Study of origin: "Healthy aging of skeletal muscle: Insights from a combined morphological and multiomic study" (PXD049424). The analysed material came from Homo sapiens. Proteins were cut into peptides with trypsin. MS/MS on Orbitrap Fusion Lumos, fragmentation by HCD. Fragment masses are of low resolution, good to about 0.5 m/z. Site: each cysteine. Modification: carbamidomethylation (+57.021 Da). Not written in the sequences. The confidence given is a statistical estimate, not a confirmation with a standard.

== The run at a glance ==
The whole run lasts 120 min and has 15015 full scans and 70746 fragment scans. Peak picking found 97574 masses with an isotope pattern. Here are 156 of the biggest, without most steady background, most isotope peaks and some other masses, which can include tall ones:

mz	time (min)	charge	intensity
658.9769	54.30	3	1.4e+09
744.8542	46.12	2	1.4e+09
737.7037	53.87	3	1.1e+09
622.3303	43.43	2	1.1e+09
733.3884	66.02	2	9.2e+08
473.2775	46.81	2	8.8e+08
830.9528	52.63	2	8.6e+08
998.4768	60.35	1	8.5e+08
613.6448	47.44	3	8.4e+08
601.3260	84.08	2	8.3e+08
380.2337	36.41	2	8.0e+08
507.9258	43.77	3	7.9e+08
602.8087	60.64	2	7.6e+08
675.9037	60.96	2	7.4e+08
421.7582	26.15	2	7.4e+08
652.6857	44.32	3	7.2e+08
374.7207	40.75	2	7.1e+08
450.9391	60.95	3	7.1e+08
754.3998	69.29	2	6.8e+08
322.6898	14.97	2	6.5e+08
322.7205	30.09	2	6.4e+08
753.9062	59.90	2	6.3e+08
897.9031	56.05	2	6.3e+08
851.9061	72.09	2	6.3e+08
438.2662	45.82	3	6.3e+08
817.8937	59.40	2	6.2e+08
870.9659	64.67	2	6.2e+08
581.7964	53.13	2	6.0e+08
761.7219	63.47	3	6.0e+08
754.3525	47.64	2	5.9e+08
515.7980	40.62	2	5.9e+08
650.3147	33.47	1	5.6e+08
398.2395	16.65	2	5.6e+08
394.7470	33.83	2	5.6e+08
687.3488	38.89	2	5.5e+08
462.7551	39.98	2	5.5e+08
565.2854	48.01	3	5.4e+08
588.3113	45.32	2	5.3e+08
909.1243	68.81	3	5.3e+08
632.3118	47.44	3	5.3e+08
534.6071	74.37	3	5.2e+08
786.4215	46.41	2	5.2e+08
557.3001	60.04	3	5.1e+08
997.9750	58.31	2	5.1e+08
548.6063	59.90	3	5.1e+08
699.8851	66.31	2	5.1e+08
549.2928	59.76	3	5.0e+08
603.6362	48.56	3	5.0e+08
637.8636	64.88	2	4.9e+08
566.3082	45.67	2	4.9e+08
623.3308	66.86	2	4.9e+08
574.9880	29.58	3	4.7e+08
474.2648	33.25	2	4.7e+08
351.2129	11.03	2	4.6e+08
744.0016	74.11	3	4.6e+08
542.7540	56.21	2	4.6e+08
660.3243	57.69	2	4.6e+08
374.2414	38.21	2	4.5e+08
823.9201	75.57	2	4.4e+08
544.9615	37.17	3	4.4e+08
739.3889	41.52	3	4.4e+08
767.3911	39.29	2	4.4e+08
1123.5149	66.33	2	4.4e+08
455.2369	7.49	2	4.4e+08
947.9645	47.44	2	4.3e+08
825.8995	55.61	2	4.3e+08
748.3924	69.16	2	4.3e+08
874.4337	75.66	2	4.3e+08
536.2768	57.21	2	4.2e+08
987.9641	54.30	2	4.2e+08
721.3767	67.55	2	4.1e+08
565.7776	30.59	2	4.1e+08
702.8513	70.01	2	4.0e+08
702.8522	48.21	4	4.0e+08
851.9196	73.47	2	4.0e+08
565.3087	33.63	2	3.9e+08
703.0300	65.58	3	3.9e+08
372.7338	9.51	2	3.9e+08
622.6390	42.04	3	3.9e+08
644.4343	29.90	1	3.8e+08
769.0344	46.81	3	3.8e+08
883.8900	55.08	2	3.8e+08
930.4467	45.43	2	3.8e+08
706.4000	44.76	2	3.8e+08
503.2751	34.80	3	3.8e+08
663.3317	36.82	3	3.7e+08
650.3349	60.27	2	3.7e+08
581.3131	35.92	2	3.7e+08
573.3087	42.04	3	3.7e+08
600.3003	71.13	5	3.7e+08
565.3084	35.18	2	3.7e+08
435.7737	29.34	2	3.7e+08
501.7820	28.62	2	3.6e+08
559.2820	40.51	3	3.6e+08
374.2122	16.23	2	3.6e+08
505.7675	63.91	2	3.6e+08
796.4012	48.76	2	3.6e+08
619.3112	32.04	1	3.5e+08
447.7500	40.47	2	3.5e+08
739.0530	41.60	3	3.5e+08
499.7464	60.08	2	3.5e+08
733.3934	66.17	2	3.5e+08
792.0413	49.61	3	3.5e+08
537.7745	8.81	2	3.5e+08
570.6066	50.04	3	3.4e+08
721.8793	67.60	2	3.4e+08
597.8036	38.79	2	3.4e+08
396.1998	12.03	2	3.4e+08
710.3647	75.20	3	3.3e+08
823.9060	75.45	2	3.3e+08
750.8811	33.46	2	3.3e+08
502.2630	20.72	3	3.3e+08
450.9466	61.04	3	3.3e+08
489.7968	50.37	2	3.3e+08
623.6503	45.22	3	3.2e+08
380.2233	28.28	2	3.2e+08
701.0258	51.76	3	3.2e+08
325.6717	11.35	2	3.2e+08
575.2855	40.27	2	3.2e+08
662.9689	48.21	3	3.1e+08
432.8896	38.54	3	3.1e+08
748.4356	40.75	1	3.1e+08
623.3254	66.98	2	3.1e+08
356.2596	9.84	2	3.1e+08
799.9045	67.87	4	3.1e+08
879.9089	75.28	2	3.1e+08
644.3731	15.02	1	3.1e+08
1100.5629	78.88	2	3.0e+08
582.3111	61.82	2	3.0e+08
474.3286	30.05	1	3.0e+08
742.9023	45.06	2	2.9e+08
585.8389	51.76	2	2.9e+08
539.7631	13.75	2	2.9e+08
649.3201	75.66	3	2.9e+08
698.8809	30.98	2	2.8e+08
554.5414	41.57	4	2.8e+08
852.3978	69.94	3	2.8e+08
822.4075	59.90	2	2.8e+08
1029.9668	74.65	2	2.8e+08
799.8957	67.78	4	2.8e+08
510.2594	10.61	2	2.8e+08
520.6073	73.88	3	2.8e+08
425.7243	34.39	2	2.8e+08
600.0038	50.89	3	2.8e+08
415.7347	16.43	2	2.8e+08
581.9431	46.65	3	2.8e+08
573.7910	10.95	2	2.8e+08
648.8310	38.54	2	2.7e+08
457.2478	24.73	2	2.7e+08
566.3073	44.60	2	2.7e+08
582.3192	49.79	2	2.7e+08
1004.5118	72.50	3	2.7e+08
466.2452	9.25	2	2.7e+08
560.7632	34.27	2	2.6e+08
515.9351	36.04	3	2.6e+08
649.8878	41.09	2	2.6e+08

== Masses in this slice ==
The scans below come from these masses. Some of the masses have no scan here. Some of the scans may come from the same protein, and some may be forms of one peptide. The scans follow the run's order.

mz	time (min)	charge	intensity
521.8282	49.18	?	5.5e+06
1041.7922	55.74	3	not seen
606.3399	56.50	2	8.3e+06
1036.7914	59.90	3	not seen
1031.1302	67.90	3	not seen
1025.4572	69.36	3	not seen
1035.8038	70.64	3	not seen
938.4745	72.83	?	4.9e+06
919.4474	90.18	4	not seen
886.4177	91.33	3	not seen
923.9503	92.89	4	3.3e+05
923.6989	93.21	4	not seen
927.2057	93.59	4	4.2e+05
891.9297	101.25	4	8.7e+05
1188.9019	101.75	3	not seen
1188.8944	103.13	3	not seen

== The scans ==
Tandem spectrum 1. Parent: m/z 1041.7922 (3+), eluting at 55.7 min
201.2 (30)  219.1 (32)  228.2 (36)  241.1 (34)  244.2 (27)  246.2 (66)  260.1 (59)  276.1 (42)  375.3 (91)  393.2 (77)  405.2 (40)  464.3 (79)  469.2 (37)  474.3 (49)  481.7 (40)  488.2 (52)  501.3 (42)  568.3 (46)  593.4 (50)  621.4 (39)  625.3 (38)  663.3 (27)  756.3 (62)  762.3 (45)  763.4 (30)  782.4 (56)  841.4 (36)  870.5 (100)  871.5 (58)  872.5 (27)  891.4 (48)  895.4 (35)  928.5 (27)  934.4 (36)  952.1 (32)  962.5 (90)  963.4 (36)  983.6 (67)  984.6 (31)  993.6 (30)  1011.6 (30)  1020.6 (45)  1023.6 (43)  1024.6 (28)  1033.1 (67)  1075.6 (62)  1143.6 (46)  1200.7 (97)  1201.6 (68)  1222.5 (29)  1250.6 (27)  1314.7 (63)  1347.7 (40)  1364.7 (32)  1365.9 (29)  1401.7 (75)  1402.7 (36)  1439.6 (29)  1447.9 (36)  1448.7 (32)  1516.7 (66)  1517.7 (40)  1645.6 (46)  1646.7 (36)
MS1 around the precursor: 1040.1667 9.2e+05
Peptide: M(+15.99)KEEEVEALM(+15.99)AGQEDSNGCINYEAFVK (prob. 99%)
Source protein: Myosin light chain 1/3, skeletal muscle isoform (MYL1, P05976)
Peak assignments: {"y(2)-H2O": 228.2, "y(2)": 246.2, "b(2)": 276.1, "y(3)-H2O": 375.3, "y(3)": 393.2, "b(3)": 405.2, "y(4)": 464.3, "b(8)²⁺": 481.7, "y(5)": 593.4, "b(5)": 663.3, "y(6)": 756.3, "b(6)": 762.3, "y(7)": 870.5, "y(7) 13C": 871.5, "b(7)": 891.4, "b(8) or b(17)²⁺": 962.5, "y(8)": 983.6, "y(8) 13C": 984.6, "b(9)": 1075.6, "y(9)": 1143.6, "y(10)": 1200.7, "y(10) 13C": 1201.6, "b(10)": 1222.5, "y(11)": 1314.7, "y(12)": 1401.7, "y(12) 13C": 1402.7, "b(25)²⁺": 1439.6, "y(13)": 1516.7, "y(13) 13C": 1517.7}

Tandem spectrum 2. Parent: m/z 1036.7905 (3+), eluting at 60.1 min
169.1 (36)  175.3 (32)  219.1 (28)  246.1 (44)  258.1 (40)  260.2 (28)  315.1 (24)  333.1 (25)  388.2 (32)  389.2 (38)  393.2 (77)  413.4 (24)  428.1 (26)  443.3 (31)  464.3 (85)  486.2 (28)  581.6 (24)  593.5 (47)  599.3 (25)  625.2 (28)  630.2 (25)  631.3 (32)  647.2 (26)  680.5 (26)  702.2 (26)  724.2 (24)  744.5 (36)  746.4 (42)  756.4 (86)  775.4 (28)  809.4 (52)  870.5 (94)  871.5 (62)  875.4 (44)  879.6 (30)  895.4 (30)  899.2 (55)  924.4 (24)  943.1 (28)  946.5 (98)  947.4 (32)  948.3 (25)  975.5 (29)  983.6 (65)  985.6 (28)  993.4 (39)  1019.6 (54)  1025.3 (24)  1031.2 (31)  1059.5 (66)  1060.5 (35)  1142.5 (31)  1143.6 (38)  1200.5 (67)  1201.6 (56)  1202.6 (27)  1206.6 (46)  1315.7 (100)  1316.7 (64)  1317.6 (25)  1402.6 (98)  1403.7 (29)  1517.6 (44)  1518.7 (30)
Against scan 1, this peptide measures about 15.01 Da lighter. Shared peaks include that scan's y(2), y(3), y(4), y(5), y(6), y(7), y(9) and y(10).
Peptide: MKEEEVEALM(+15.99)AGQEDSN(+0.98)GCINYEAFVK (prob. 95%)
Source protein: Myosin light chain 1/3, skeletal muscle isoform (MYL1, P05976)
Peak assignments: {"y(2)": 246.1, "b(2)": 260.2, "b(5)-H2O²⁺": 315.1, "b(3)": 389.2, "y(3)": 393.2, "y(4)": 464.3, "y(5)": 593.5, "b(5)": 647.2, "b(6)": 746.4, "y(6)": 756.4, "y(7)": 870.5, "y(7) 13C": 871.5, "b(7)": 875.4, "y(17)-H2O²⁺": 943.1, "b(8)": 946.5, "b(8) 13C": 947.4, "y(8) or b(18)²⁺": 983.6, "y(26)³⁺": 993.4, "y(18)²⁺": 1025.3, "b(9)": 1059.5, "b(9) 13C": 1060.5, "y(9)": 1143.6, "y(10)": 1200.5, "y(10) 13C": 1201.6, "b(10)": 1206.6, "y(11)": 1315.7, "y(11) 13C": 1316.7, "y(12)": 1402.6, "y(12) 13C": 1403.7, "y(13)": 1517.6, "y(13) 13C": 1518.7}

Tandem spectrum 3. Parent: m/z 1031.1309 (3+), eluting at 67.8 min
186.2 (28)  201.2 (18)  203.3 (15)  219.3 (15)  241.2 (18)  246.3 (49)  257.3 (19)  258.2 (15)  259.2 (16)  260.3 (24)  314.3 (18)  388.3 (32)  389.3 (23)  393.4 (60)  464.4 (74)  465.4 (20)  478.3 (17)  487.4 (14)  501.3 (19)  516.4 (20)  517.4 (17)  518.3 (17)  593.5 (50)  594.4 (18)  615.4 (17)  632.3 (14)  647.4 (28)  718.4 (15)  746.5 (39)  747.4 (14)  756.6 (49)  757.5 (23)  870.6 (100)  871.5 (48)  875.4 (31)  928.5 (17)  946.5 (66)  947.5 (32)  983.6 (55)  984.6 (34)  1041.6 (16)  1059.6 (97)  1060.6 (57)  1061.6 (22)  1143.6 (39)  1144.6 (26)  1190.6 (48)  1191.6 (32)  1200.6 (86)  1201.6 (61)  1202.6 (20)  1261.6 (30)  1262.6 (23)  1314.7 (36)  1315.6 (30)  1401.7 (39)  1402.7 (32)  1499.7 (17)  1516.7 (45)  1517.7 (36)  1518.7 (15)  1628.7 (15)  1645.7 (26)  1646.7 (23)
Compared with scan 1, the neutral mass is about 31.98 Da lighter. Recurring here: scan 1's y(6), y(7), y(8), y(9), y(10), y(11), y(12) and y(13). Shifted by that mass: that scan's b(10) to 1190.6.
Peptide: MKEEEVEALMAGQEDSNGCINYEAFVK (prob. 99%)
Source protein: Myosin light chain 1/3, skeletal muscle isoform (MYL1, P05976)
Peak assignments: {"y(2)": 246.3, "b(2)": 260.3, "y(3)": 393.4, "y(4)": 464.4, "y(4) 13C": 465.4, "b(4)-NH3": 501.3, "y(5)": 593.5, "y(5) 13C": 594.4, "b(5)": 647.4, "a(6)": 718.4, "b(6)": 746.5, "b(6) 13C": 747.4, "y(6)": 756.6, "y(6) 13C": 757.5, "y(7)": 870.6, "y(7) 13C": 871.5, "b(7)": 875.4, "b(8)-H2O": 928.5, "b(8) or b(17)²⁺": 946.5, "y(8)": 983.6, "y(8) 13C": 984.6, "b(9)-H2O": 1041.6, "b(9)": 1059.6, "b(9) 13C": 1060.6, "y(9)": 1143.6, "y(9) 13C": 1144.6, "b(10)": 1190.6, "b(10) 13C": 1191.6, "y(10)": 1200.6, "y(10) 13C": 1201.6, "b(11)": 1261.6, "b(11) 13C": 1262.6, "y(11)": 1314.7, "y(11) 13C": 1315.6, "y(12)": 1401.7, "y(12) 13C": 1402.7, "y(13)": 1516.7, "y(13) 13C": 1517.7, "y(14)": 1645.7, "y(14) 13C": 1646.7}

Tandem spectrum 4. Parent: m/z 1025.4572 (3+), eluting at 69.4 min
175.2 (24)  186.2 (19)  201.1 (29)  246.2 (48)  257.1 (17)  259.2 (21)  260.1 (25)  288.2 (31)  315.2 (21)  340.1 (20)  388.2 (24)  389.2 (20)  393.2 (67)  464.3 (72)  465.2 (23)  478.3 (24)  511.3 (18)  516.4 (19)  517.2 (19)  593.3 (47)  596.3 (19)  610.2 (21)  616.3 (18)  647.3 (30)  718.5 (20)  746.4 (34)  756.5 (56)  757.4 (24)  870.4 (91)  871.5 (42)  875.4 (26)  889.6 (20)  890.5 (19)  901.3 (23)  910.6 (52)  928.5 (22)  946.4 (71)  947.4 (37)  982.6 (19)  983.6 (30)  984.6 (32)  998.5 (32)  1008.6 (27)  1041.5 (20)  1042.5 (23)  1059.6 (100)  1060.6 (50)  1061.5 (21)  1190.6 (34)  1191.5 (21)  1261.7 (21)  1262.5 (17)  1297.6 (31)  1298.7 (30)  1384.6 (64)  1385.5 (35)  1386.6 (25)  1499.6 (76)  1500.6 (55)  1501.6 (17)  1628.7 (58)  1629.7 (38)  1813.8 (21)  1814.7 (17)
Against scan 3, the neutral mass is about 17.02 Da lighter. Recurring here: scan 3's b(11), y(2), y(3), y(4), y(5), y(6), y(7) and y(8). Shifted by that mass: scan 3's y(11) to 1297.6, y(12) to 1384.6, y(13) to 1499.6, y(14) to 1628.7.
Peptide: MKEEEVEALMAGQEDSN(-17.03)GCINYEAFVK (prob. 70%)
Source protein: Myosin light chain 1/3, skeletal muscle isoform (MYL1, P05976), if the peptide is right
Peak assignments: {"y(2)": 246.2, "b(2)": 260.1, "y(3)": 393.2, "y(4)": 464.3, "y(4) 13C": 465.2, "y(5)": 593.3, "b(5)": 647.3, "b(6)": 746.4, "y(6)": 756.5, "y(6) 13C": 757.4, "y(7)": 870.4, "y(7) 13C": 871.5, "b(7)": 875.4, "b(16)²⁺": 889.6, "b(8)-H2O": 928.5, "b(8)": 946.4, "b(8) 13C": 947.4, "y(8)": 983.6, "y(18)²⁺": 1008.6, "b(9)-H2O": 1041.5, "b(9)-NH3": 1042.5, "b(9)": 1059.6, "b(9) 13C": 1060.6, "b(10)": 1190.6, "b(10) 13C": 1191.5, "b(11)": 1261.7, "b(11) 13C": 1262.5, "y(11)": 1297.6, "y(11) 13C": 1298.7, "y(12)": 1384.6, "y(12) 13C": 1385.5, "y(13)": 1499.6, "y(13) 13C": 1500.6, "y(14)": 1628.7, "y(14) 13C": 1629.7, "y(16)": 1813.8, "y(16) 13C": 1814.7}

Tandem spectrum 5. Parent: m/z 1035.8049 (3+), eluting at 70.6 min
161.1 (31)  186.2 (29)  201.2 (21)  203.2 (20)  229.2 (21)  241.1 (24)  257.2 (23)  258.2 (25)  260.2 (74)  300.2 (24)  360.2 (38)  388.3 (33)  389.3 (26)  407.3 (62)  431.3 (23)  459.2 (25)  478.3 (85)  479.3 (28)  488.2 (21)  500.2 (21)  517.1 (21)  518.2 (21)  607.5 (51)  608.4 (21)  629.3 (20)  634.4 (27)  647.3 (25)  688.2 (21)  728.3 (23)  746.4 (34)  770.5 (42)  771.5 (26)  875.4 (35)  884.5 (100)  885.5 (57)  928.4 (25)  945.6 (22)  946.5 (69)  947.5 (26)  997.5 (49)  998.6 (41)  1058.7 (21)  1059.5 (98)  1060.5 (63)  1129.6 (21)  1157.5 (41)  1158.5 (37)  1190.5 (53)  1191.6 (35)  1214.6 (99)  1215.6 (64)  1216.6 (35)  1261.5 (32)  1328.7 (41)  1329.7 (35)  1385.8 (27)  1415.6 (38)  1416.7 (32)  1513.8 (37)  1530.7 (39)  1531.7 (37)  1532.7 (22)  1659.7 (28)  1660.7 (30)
Peptide: unidentified

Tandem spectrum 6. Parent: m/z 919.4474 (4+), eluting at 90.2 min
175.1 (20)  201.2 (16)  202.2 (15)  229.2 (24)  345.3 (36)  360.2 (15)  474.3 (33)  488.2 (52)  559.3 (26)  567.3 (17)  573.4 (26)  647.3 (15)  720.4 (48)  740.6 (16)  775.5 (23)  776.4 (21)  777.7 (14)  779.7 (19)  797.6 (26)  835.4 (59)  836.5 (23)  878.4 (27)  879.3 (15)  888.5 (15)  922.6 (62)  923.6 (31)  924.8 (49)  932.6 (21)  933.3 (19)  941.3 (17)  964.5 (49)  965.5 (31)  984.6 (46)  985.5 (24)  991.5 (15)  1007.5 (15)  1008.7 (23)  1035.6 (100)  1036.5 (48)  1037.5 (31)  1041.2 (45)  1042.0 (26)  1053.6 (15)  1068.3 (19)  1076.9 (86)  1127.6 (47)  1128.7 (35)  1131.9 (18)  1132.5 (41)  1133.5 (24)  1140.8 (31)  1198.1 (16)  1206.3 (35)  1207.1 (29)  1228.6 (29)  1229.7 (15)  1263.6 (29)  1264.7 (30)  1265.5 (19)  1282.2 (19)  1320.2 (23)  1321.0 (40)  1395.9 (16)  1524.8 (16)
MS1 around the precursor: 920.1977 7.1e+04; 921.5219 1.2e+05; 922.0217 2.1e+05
Peptide: KIEFEQFLPMMQAISN(-17.03)NKDQATYEDFVEGLR (prob. 25%); or KIEFEQFLPMMQAISNN(-17.03)KDQATYEDFVEGLR (prob. 25%); or KIEFEQFLPMMQAISNNKDQ(-17.03)ATYEDFVEGLR (prob. 20%)
The doubt is over which residue is modified.
Source protein: Myosin light chain 1/3, skeletal muscle isoform (MYL1, P05976), if the peptide is right
Peak assignments (best match): {"y(1)": 175.1, "y(3)": 345.3, "y(4)": 474.3, "b(9)²⁺": 567.3, "y(5)": 573.4, "b(5)": 647.3, "y(6)": 720.4, "b(6)": 775.5, "b(13)²⁺": 797.6, "y(7)": 835.4, "y(7) 13C": 836.5, "b(15)-H2O²⁺": 888.5, "b(7)": 922.6, "b(7) 13C": 923.6, "y(16)-H2O²⁺": 932.6, "y(8)": 964.5, "y(8) 13C": 965.5, "a(8)": 1007.5, "b(8)": 1035.6, "b(8) 13C": 1036.5, "y(27)³⁺": 1053.6, "y(19)²⁺": 1076.9, "y(9)": 1127.6, "y(9) 13C": 1128.7, "b(9)": 1132.5, "b(9) 13C": 1133.5, "y(20)²⁺": 1140.8, "y(10)": 1228.6, "y(10) 13C": 1229.7, "b(10)": 1263.6, "y(23)²⁺": 1321.0, "y(13)-H2O": 1524.8}

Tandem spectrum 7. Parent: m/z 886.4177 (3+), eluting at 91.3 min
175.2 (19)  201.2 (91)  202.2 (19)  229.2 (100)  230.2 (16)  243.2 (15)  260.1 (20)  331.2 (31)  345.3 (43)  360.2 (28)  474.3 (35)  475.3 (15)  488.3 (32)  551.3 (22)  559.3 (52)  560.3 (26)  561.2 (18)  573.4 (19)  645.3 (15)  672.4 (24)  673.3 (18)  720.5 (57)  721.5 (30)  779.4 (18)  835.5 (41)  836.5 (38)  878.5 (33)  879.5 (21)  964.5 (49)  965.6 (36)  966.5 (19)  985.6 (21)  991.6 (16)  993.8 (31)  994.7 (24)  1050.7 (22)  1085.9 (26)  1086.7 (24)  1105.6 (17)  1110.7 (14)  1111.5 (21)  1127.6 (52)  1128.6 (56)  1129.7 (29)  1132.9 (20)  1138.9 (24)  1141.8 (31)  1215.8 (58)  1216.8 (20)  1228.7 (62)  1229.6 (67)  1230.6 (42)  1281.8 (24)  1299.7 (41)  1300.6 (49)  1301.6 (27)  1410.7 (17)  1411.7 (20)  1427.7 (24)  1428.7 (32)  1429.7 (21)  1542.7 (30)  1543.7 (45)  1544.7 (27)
Peptide: PMMQAISNNKDQATYEDFVEGLR (prob. 99%)
Source protein: Myosin light chain 1/3, skeletal muscle isoform (MYL1, P05976)
Peak assignments: {"y(1)": 175.2, "a(2)": 201.2, "b(2)": 229.2, "y(3)": 345.3, "b(3)": 360.2, "y(4)": 474.3, "y(4) 13C": 475.3, "b(4)": 488.3, "b(5)": 559.3, "b(5) 13C": 560.3, "y(5)": 573.4, "b(6)": 672.4, "y(6)": 720.5, "y(6) 13C": 721.5, "y(7)": 835.5, "y(8)": 964.5, "y(8) 13C": 965.6, "y(17)²⁺": 993.8, "y(19)²⁺": 1085.9, "y(9)": 1127.6, "y(10)": 1228.7, "y(11)": 1299.7, "y(12)-NH3": 1410.7, "b(13)-H2O": 1411.7, "y(12)": 1427.7, "y(13)": 1542.7}

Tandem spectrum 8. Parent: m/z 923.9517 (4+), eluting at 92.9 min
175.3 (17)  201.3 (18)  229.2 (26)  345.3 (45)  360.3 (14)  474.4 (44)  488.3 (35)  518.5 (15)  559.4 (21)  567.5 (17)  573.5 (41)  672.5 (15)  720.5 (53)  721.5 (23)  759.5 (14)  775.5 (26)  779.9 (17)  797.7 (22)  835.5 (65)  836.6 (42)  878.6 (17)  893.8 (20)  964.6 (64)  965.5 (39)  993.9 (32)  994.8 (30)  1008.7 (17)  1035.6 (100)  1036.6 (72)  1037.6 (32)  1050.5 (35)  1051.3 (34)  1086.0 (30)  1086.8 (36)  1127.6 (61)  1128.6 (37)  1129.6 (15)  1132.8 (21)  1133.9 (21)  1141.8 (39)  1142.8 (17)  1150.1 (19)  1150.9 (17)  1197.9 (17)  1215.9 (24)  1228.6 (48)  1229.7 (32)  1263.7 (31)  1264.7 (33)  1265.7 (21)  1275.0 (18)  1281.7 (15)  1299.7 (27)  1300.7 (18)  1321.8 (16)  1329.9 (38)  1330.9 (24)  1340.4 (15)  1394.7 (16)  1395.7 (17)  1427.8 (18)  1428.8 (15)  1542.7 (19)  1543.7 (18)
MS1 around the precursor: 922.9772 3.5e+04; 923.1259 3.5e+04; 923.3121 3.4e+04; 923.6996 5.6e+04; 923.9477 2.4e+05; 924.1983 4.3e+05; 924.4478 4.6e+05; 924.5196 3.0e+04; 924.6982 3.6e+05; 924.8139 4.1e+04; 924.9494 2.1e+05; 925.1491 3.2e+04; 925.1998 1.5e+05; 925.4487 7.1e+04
Peptide: KIEFEQFLPMMQAISNN(+0.98)KDQATYEDFVEGLR (prob. 30%); or KIEFEQFLPMMQAISNNKDQ(+0.98)ATYEDFVEGLR (prob. 30%); or KIEFEQFLPMMQAISN(+0.98)NKDQATYEDFVEGLR (prob. 30%)
The doubt is over which residue is modified.
Source protein: Myosin light chain 1/3, skeletal muscle isoform (MYL1, P05976)
Peak assignments (best match): {"y(1)": 175.3, "y(3)": 345.3, "y(4)": 474.4, "b(8)²⁺ or b(4)": 518.5, "y(5)": 573.5, "y(6)": 720.5, "y(6) 13C": 721.5, "b(6)": 775.5, "b(13)²⁺": 797.7, "y(7)": 835.5, "y(7) 13C": 836.6, "y(15)²⁺": 893.8, "y(8)": 964.6, "y(8) 13C": 965.5, "y(17)²⁺": 993.9, "b(8)": 1035.6, "b(8) 13C": 1036.6, "y(18)²⁺": 1050.5, "y(19)²⁺": 1086.0, "y(9)": 1127.6, "y(9) 13C": 1128.6, "b(9)": 1132.8, "y(20)²⁺": 1150.1, "b(20)²⁺": 1197.9, "y(21)²⁺": 1215.9, "y(10)": 1228.6, "y(10) 13C": 1229.7, "b(10)": 1263.7, "b(22)-H2O²⁺": 1275.0, "y(11)": 1299.7, "y(11) 13C": 1300.7, "y(23)²⁺": 1329.9, "b(11)": 1394.7, "b(11) 13C": 1395.7, "y(12)": 1427.8, "y(12) 13C": 1428.8, "y(13)": 1542.7, "y(13) 13C": 1543.7}

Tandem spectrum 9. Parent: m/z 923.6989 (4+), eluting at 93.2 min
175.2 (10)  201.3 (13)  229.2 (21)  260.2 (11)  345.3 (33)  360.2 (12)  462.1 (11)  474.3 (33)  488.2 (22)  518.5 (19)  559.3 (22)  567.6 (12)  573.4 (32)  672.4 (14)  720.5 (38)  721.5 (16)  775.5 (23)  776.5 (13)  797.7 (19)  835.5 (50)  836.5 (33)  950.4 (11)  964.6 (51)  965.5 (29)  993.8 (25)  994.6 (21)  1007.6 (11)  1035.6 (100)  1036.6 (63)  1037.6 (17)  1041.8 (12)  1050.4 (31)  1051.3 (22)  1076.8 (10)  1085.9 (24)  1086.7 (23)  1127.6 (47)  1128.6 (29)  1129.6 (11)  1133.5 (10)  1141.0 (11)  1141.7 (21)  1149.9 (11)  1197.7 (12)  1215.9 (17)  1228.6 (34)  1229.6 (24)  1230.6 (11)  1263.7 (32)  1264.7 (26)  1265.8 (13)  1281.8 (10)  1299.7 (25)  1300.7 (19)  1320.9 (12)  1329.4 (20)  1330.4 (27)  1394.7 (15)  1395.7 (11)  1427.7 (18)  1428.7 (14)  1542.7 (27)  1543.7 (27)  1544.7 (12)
Against scan 7, this peptide measures about 1034.54 Da heavier. The peaks in common include that scan's y(8), y(9), y(10), y(11), y(12), y(13), y(17)²⁺ and y(19)²⁺. Shifted by that mass: scan 7's b(2) to 1263.7 (b(10) here), b(3) to 1394.7 (b(11) here).
Peptide: KIEFEQFLPMMQAISNNKDQATYEDFVEGLR (prob. 99%)
Source protein: Myosin light chain 1/3, skeletal muscle isoform (MYL1, P05976)
Peak assignments: {"y(1)": 175.2, "y(3)": 345.3, "b(7)²⁺": 462.1, "y(4)": 474.3, "b(8)²⁺ or b(4)": 518.5, "y(5)": 573.4, "y(6)": 720.5, "y(6) 13C": 721.5, "b(6)": 775.5, "b(6) 13C": 776.5, "b(13)²⁺": 797.7, "y(7)": 835.5, "y(7) 13C": 836.5, "y(16)²⁺": 950.4, "y(8)": 964.6, "y(8) 13C": 965.5, "y(17)²⁺": 993.8, "a(8)": 1007.6, "b(8)": 1035.6, "b(8) 13C": 1036.6, "y(18)²⁺": 1050.4, "y(19)-H2O²⁺": 1076.8, "y(19)²⁺": 1085.9, "y(9)": 1127.6, "y(9) 13C": 1128.6, "b(19)²⁺": 1133.5, "y(20)²⁺": 1149.9, "y(10)": 1228.6, "y(10) 13C": 1229.6, "b(10)": 1263.7, "b(10) 13C": 1264.7, "y(11)-H2O": 1281.8, "y(11)": 1299.7, "y(11) 13C": 1300.7, "y(23)²⁺": 1329.4, "b(11)": 1394.7, "b(11) 13C": 1395.7, "y(12)": 1427.7, "y(12) 13C": 1428.7, "y(13)": 1542.7, "y(13) 13C": 1543.7}

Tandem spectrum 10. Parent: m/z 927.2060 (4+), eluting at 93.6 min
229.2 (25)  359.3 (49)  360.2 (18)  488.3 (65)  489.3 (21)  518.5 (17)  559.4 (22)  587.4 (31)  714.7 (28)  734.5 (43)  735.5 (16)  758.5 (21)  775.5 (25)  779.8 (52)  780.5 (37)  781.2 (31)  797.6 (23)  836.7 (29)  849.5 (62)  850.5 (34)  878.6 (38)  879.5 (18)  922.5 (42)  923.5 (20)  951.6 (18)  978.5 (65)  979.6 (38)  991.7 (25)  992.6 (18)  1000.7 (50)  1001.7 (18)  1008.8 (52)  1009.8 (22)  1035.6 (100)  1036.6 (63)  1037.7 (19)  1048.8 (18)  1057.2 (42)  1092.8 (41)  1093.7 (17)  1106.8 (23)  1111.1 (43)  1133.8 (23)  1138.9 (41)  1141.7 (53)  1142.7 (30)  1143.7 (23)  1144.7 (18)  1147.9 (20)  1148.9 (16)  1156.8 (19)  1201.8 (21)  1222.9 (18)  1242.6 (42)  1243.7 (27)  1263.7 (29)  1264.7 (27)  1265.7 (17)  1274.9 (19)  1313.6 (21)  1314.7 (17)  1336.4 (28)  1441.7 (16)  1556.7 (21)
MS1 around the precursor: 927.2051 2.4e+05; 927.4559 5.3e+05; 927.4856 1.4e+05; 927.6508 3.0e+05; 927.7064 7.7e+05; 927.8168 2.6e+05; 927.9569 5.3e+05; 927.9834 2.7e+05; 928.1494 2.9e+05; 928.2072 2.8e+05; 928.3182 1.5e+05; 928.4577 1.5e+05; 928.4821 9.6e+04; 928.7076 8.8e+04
Compared with scan 9, the neutral mass is about 14.03 Da heavier. The peaks in common include that scan's b(6), b(8), b(10) and b(13)²⁺. Moved by the same mass: scan 9's y(3) to 359.3, y(4) to 488.3, y(5) to 587.4, y(6) to 734.5, y(7) to 849.5.
Peptide: KIEFEQFLPMMQAISNNKDQATYEDFVEGLR(+14.02) (prob. 80%); or KIEFEQFLPMMQAISNNKDQATYEDFVE(+14.02)GLR (prob. 5%)
The doubt is over which residue is modified.
Source protein: Myosin light chain 1/3, skeletal muscle isoform (MYL1, P05976)
Peak assignments (best match): {"y(3)": 359.3, "y(4)": 488.3, "y(4) 13C": 489.3, "b(8)²⁺": 518.5, "y(5)": 587.4, "y(6)": 734.5, "y(6) 13C": 735.5, "b(6)-NH3": 758.5, "b(6)": 775.5, "b(13)²⁺": 797.6, "y(7)": 849.5, "y(7) 13C": 850.5, "b(7)": 922.5, "b(7) 13C": 923.5, "y(8)": 978.5, "y(8) 13C": 979.6, "y(17)-H2O²⁺ or b(25)³⁺": 991.7, "y(17)²⁺": 1000.7, "b(8)": 1035.6, "b(8) 13C": 1036.6, "y(18)²⁺": 1057.2, "y(19)²⁺": 1092.8, "y(9)": 1141.7, "y(9) 13C": 1142.7, "y(20)²⁺": 1156.8, "y(10)": 1242.6, "y(10) 13C": 1243.7, "b(10)": 1263.7, "b(10) 13C": 1264.7, "y(11)": 1313.6, "y(11) 13C": 1314.7, "y(23)²⁺": 1336.4, "y(12)": 1441.7, "y(13)": 1556.7}

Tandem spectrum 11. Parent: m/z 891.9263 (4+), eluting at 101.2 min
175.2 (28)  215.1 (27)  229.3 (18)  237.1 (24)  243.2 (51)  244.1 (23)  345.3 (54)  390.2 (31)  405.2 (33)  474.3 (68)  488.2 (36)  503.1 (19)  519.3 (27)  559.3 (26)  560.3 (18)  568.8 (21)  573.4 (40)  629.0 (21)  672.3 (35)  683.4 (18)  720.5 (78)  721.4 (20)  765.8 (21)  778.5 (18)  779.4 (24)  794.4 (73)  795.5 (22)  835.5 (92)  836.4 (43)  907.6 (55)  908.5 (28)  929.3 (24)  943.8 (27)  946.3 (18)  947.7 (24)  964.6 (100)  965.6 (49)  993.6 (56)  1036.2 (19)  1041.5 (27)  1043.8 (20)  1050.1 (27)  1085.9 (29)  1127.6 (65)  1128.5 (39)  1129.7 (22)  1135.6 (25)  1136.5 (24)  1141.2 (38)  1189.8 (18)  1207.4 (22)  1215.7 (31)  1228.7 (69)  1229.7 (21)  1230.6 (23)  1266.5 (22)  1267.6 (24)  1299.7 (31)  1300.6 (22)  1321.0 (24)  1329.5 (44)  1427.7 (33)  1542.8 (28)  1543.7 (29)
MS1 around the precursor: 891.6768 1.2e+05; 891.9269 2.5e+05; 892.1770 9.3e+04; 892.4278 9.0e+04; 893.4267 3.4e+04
Peptide: IEFEQFLPMMQAISNNKDQATYEDFVEGLR selected as M+1 (prob. 65%); or IEFEQFLPMMQ(+0.98)AISNNKDQATYEDFVEGLR (prob. 5%); or IEFEQFLPMMQAISNNKDQ(+0.98)ATYEDFVEGLR (prob. 5%)
Source protein: Myosin light chain 1/3, skeletal muscle isoform (MYL1, P05976), if the peptide is right
Peak assignments (best match): {"y(1)": 175.2, "a(2)": 215.1, "b(2)": 243.2, "y(3)": 345.3, "b(3)": 390.2, "y(4)": 474.3, "b(4)": 519.3, "y(5)": 573.4, "y(6)": 720.5, "y(6) 13C": 721.4, "b(6)": 794.4, "b(6) 13C": 795.5, "y(7)": 835.5, "y(7) 13C": 836.4, "b(7)": 907.6, "b(7) 13C": 908.5, "b(16)²⁺": 947.7, "y(8)": 964.6, "y(8) 13C": 965.6, "y(17)²⁺": 993.6, "y(18)²⁺": 1050.1, "y(19)²⁺": 1085.9, "y(9)": 1127.6, "y(9) 13C": 1128.5, "b(9)": 1135.6, "y(10)": 1228.7, "y(10) 13C": 1229.7, "b(10)": 1266.5, "y(11)": 1299.7, "y(23)²⁺": 1329.5, "y(12)": 1427.7, "y(13)": 1542.8, "y(13) 13C": 1543.7}

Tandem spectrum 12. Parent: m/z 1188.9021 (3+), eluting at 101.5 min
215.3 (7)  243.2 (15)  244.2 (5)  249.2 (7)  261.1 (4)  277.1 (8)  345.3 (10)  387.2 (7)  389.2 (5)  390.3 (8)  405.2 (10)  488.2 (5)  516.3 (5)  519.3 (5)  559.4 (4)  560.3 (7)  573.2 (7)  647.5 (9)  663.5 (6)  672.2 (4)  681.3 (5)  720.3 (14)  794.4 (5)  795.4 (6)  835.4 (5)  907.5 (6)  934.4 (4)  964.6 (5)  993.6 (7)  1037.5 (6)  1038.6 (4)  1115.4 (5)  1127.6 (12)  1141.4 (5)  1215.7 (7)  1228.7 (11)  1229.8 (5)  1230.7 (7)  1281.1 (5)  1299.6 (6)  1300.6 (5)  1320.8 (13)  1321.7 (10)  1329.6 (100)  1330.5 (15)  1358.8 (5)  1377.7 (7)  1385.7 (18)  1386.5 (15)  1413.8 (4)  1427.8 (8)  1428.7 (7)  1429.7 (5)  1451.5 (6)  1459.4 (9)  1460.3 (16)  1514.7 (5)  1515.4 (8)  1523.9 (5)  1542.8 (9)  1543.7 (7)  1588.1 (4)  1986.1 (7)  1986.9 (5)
Peptide: IEFEQFLPMMQAISNNKDQATYEDFVEGLR selected as M+1 (prob. 45%); or IEFEQFLPMMQAISNNKDQ(+0.98)ATYEDFVEGLR (prob. 10%); or IEFEQFLPMMQAISN(+0.98)NKDQATYEDFVEGLR (prob. 10%); or IEFEQFLPMMQAISNN(+0.98)KDQATYEDFVEGLR (prob. 10%)
Source protein: Myosin light chain 1/3, skeletal muscle isoform (MYL1, P05976), if the peptide is right
Peak assignments (best match): {"a(2)": 215.3, "b(2)": 243.2, "y(3)": 345.3, "b(3)": 390.3, "b(4)": 519.3, "b(5)": 647.5, "y(6)": 720.3, "b(6)": 794.4, "y(7)": 835.4, "b(7)": 907.5, "y(8)": 964.6, "y(17)²⁺": 993.6, "y(9)": 1127.6, "y(10)": 1228.7, "y(10) 13C": 1229.8, "y(11)": 1299.6, "y(23)²⁺": 1329.6, "b(11)-NH3": 1377.7, "y(24)²⁺": 1385.7, "b(24)-H2O²⁺": 1413.8, "y(12)": 1427.8, "y(12) 13C": 1428.7, "y(25)²⁺": 1459.4, "y(13)": 1542.8, "y(13) 13C": 1543.7, "y(27)²⁺": 1588.1, "y(17)": 1986.1}

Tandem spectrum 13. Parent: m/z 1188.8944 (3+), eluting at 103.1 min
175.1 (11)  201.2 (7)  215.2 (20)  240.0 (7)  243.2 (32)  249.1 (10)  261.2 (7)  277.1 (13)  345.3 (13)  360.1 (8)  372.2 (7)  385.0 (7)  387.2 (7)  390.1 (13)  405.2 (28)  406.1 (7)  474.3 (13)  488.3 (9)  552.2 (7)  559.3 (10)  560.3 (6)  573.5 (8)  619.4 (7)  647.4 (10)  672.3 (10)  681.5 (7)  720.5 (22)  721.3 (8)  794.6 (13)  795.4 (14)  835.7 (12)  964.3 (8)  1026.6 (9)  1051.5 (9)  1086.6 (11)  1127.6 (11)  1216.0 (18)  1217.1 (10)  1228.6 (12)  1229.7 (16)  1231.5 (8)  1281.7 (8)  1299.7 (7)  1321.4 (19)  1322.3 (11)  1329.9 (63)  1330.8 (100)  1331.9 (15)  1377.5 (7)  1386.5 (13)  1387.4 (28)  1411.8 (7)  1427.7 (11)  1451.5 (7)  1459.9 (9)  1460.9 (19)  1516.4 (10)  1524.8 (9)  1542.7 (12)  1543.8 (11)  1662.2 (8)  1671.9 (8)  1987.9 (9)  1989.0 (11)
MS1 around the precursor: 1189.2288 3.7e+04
Peptide: IEFEQFLPMMQAISN(+0.98)NKDQATYEDFVEGLR (prob. 35%); or IEFEQFLPMMQAISNN(+0.98)KDQATYEDFVEGLR (prob. 30%); or IEFEQFLPMMQ(+0.98)AISNNKDQATYEDFVEGLR (prob. 25%)
The doubt is over which residue is modified.
Source protein: Myosin light chain 1/3, skeletal muscle isoform (MYL1, P05976)
Peak assignments (best match): {"y(1)": 175.1, "a(2)": 215.2, "b(2)": 243.2, "y(3)": 345.3, "b(3)-H2O": 372.2, "b(3)": 390.1, "y(4)": 474.3, "y(5)": 573.5, "a(5)": 619.4, "b(5)": 647.4, "y(6)": 720.5, "y(6) 13C": 721.3, "y(9)": 1127.6, "y(21)²⁺": 1216.0, "y(10)": 1228.6, "y(11)": 1299.7, "y(23)²⁺": 1329.9, "y(24)²⁺": 1386.5, "y(12)": 1427.7, "y(25)²⁺": 1459.9, "y(13)-H2O": 1524.8, "y(13)": 1542.7, "y(13) 13C": 1543.8, "y(28)²⁺": 1662.2}

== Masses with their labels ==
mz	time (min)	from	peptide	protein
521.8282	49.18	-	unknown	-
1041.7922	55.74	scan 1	M(+15.99)KEEEVEALM(+15.99)AGQEDSNGCINYEAFVK	MYL1
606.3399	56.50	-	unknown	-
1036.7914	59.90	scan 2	MKEEEVEALM(+15.99)AGQEDSN(+0.98)GCINYEAFVK	MYL1
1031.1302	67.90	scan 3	MKEEEVEALMAGQEDSNGCINYEAFVK	MYL1
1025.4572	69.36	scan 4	MKEEEVEALMAGQEDSN(-17.03)GCINYEAFVK (uncertain)	MYL1, if the peptide is right
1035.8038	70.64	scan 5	unknown	-
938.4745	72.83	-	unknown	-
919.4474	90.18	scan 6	KIEFEQFLPMMQAISN(-17.03)NKDQATYEDFVEGLR (only a guess)	MYL1, if the peptide is right
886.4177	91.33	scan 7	PMMQAISNNKDQATYEDFVEGLR	MYL1
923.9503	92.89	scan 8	KIEFEQFLPMMQAISNN(+0.98)KDQATYEDFVEGLR (site uncertain)	MYL1
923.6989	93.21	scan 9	KIEFEQFLPMMQAISNNKDQATYEDFVEGLR	MYL1
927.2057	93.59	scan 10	KIEFEQFLPMMQAISNNKDQATYEDFVEGLR(+14.02) (site uncertain)	MYL1
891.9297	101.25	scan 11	IEFEQFLPMMQAISNNKDQATYEDFVEGLR selected as M+1 (uncertain)	MYL1, if the peptide is right
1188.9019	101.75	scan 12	IEFEQFLPMMQAISNNKDQATYEDFVEGLR selected as M+1 (only a guess)	MYL1, if the peptide is right
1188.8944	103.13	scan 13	IEFEQFLPMMQAISN(+0.98)NKDQATYEDFVEGLR (site uncertain)	MYL1

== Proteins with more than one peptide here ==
- Scans 1, 2, 3, 7, 8, 9, 10 and 13: 4 peptides of Myosin light chain 1/3, skeletal muscle isoform (MYL1, P05976). These scans cover residues 107-137 and 163-189 of its 194 residues. Scans 4, 6, 11 and 12 may belong here too.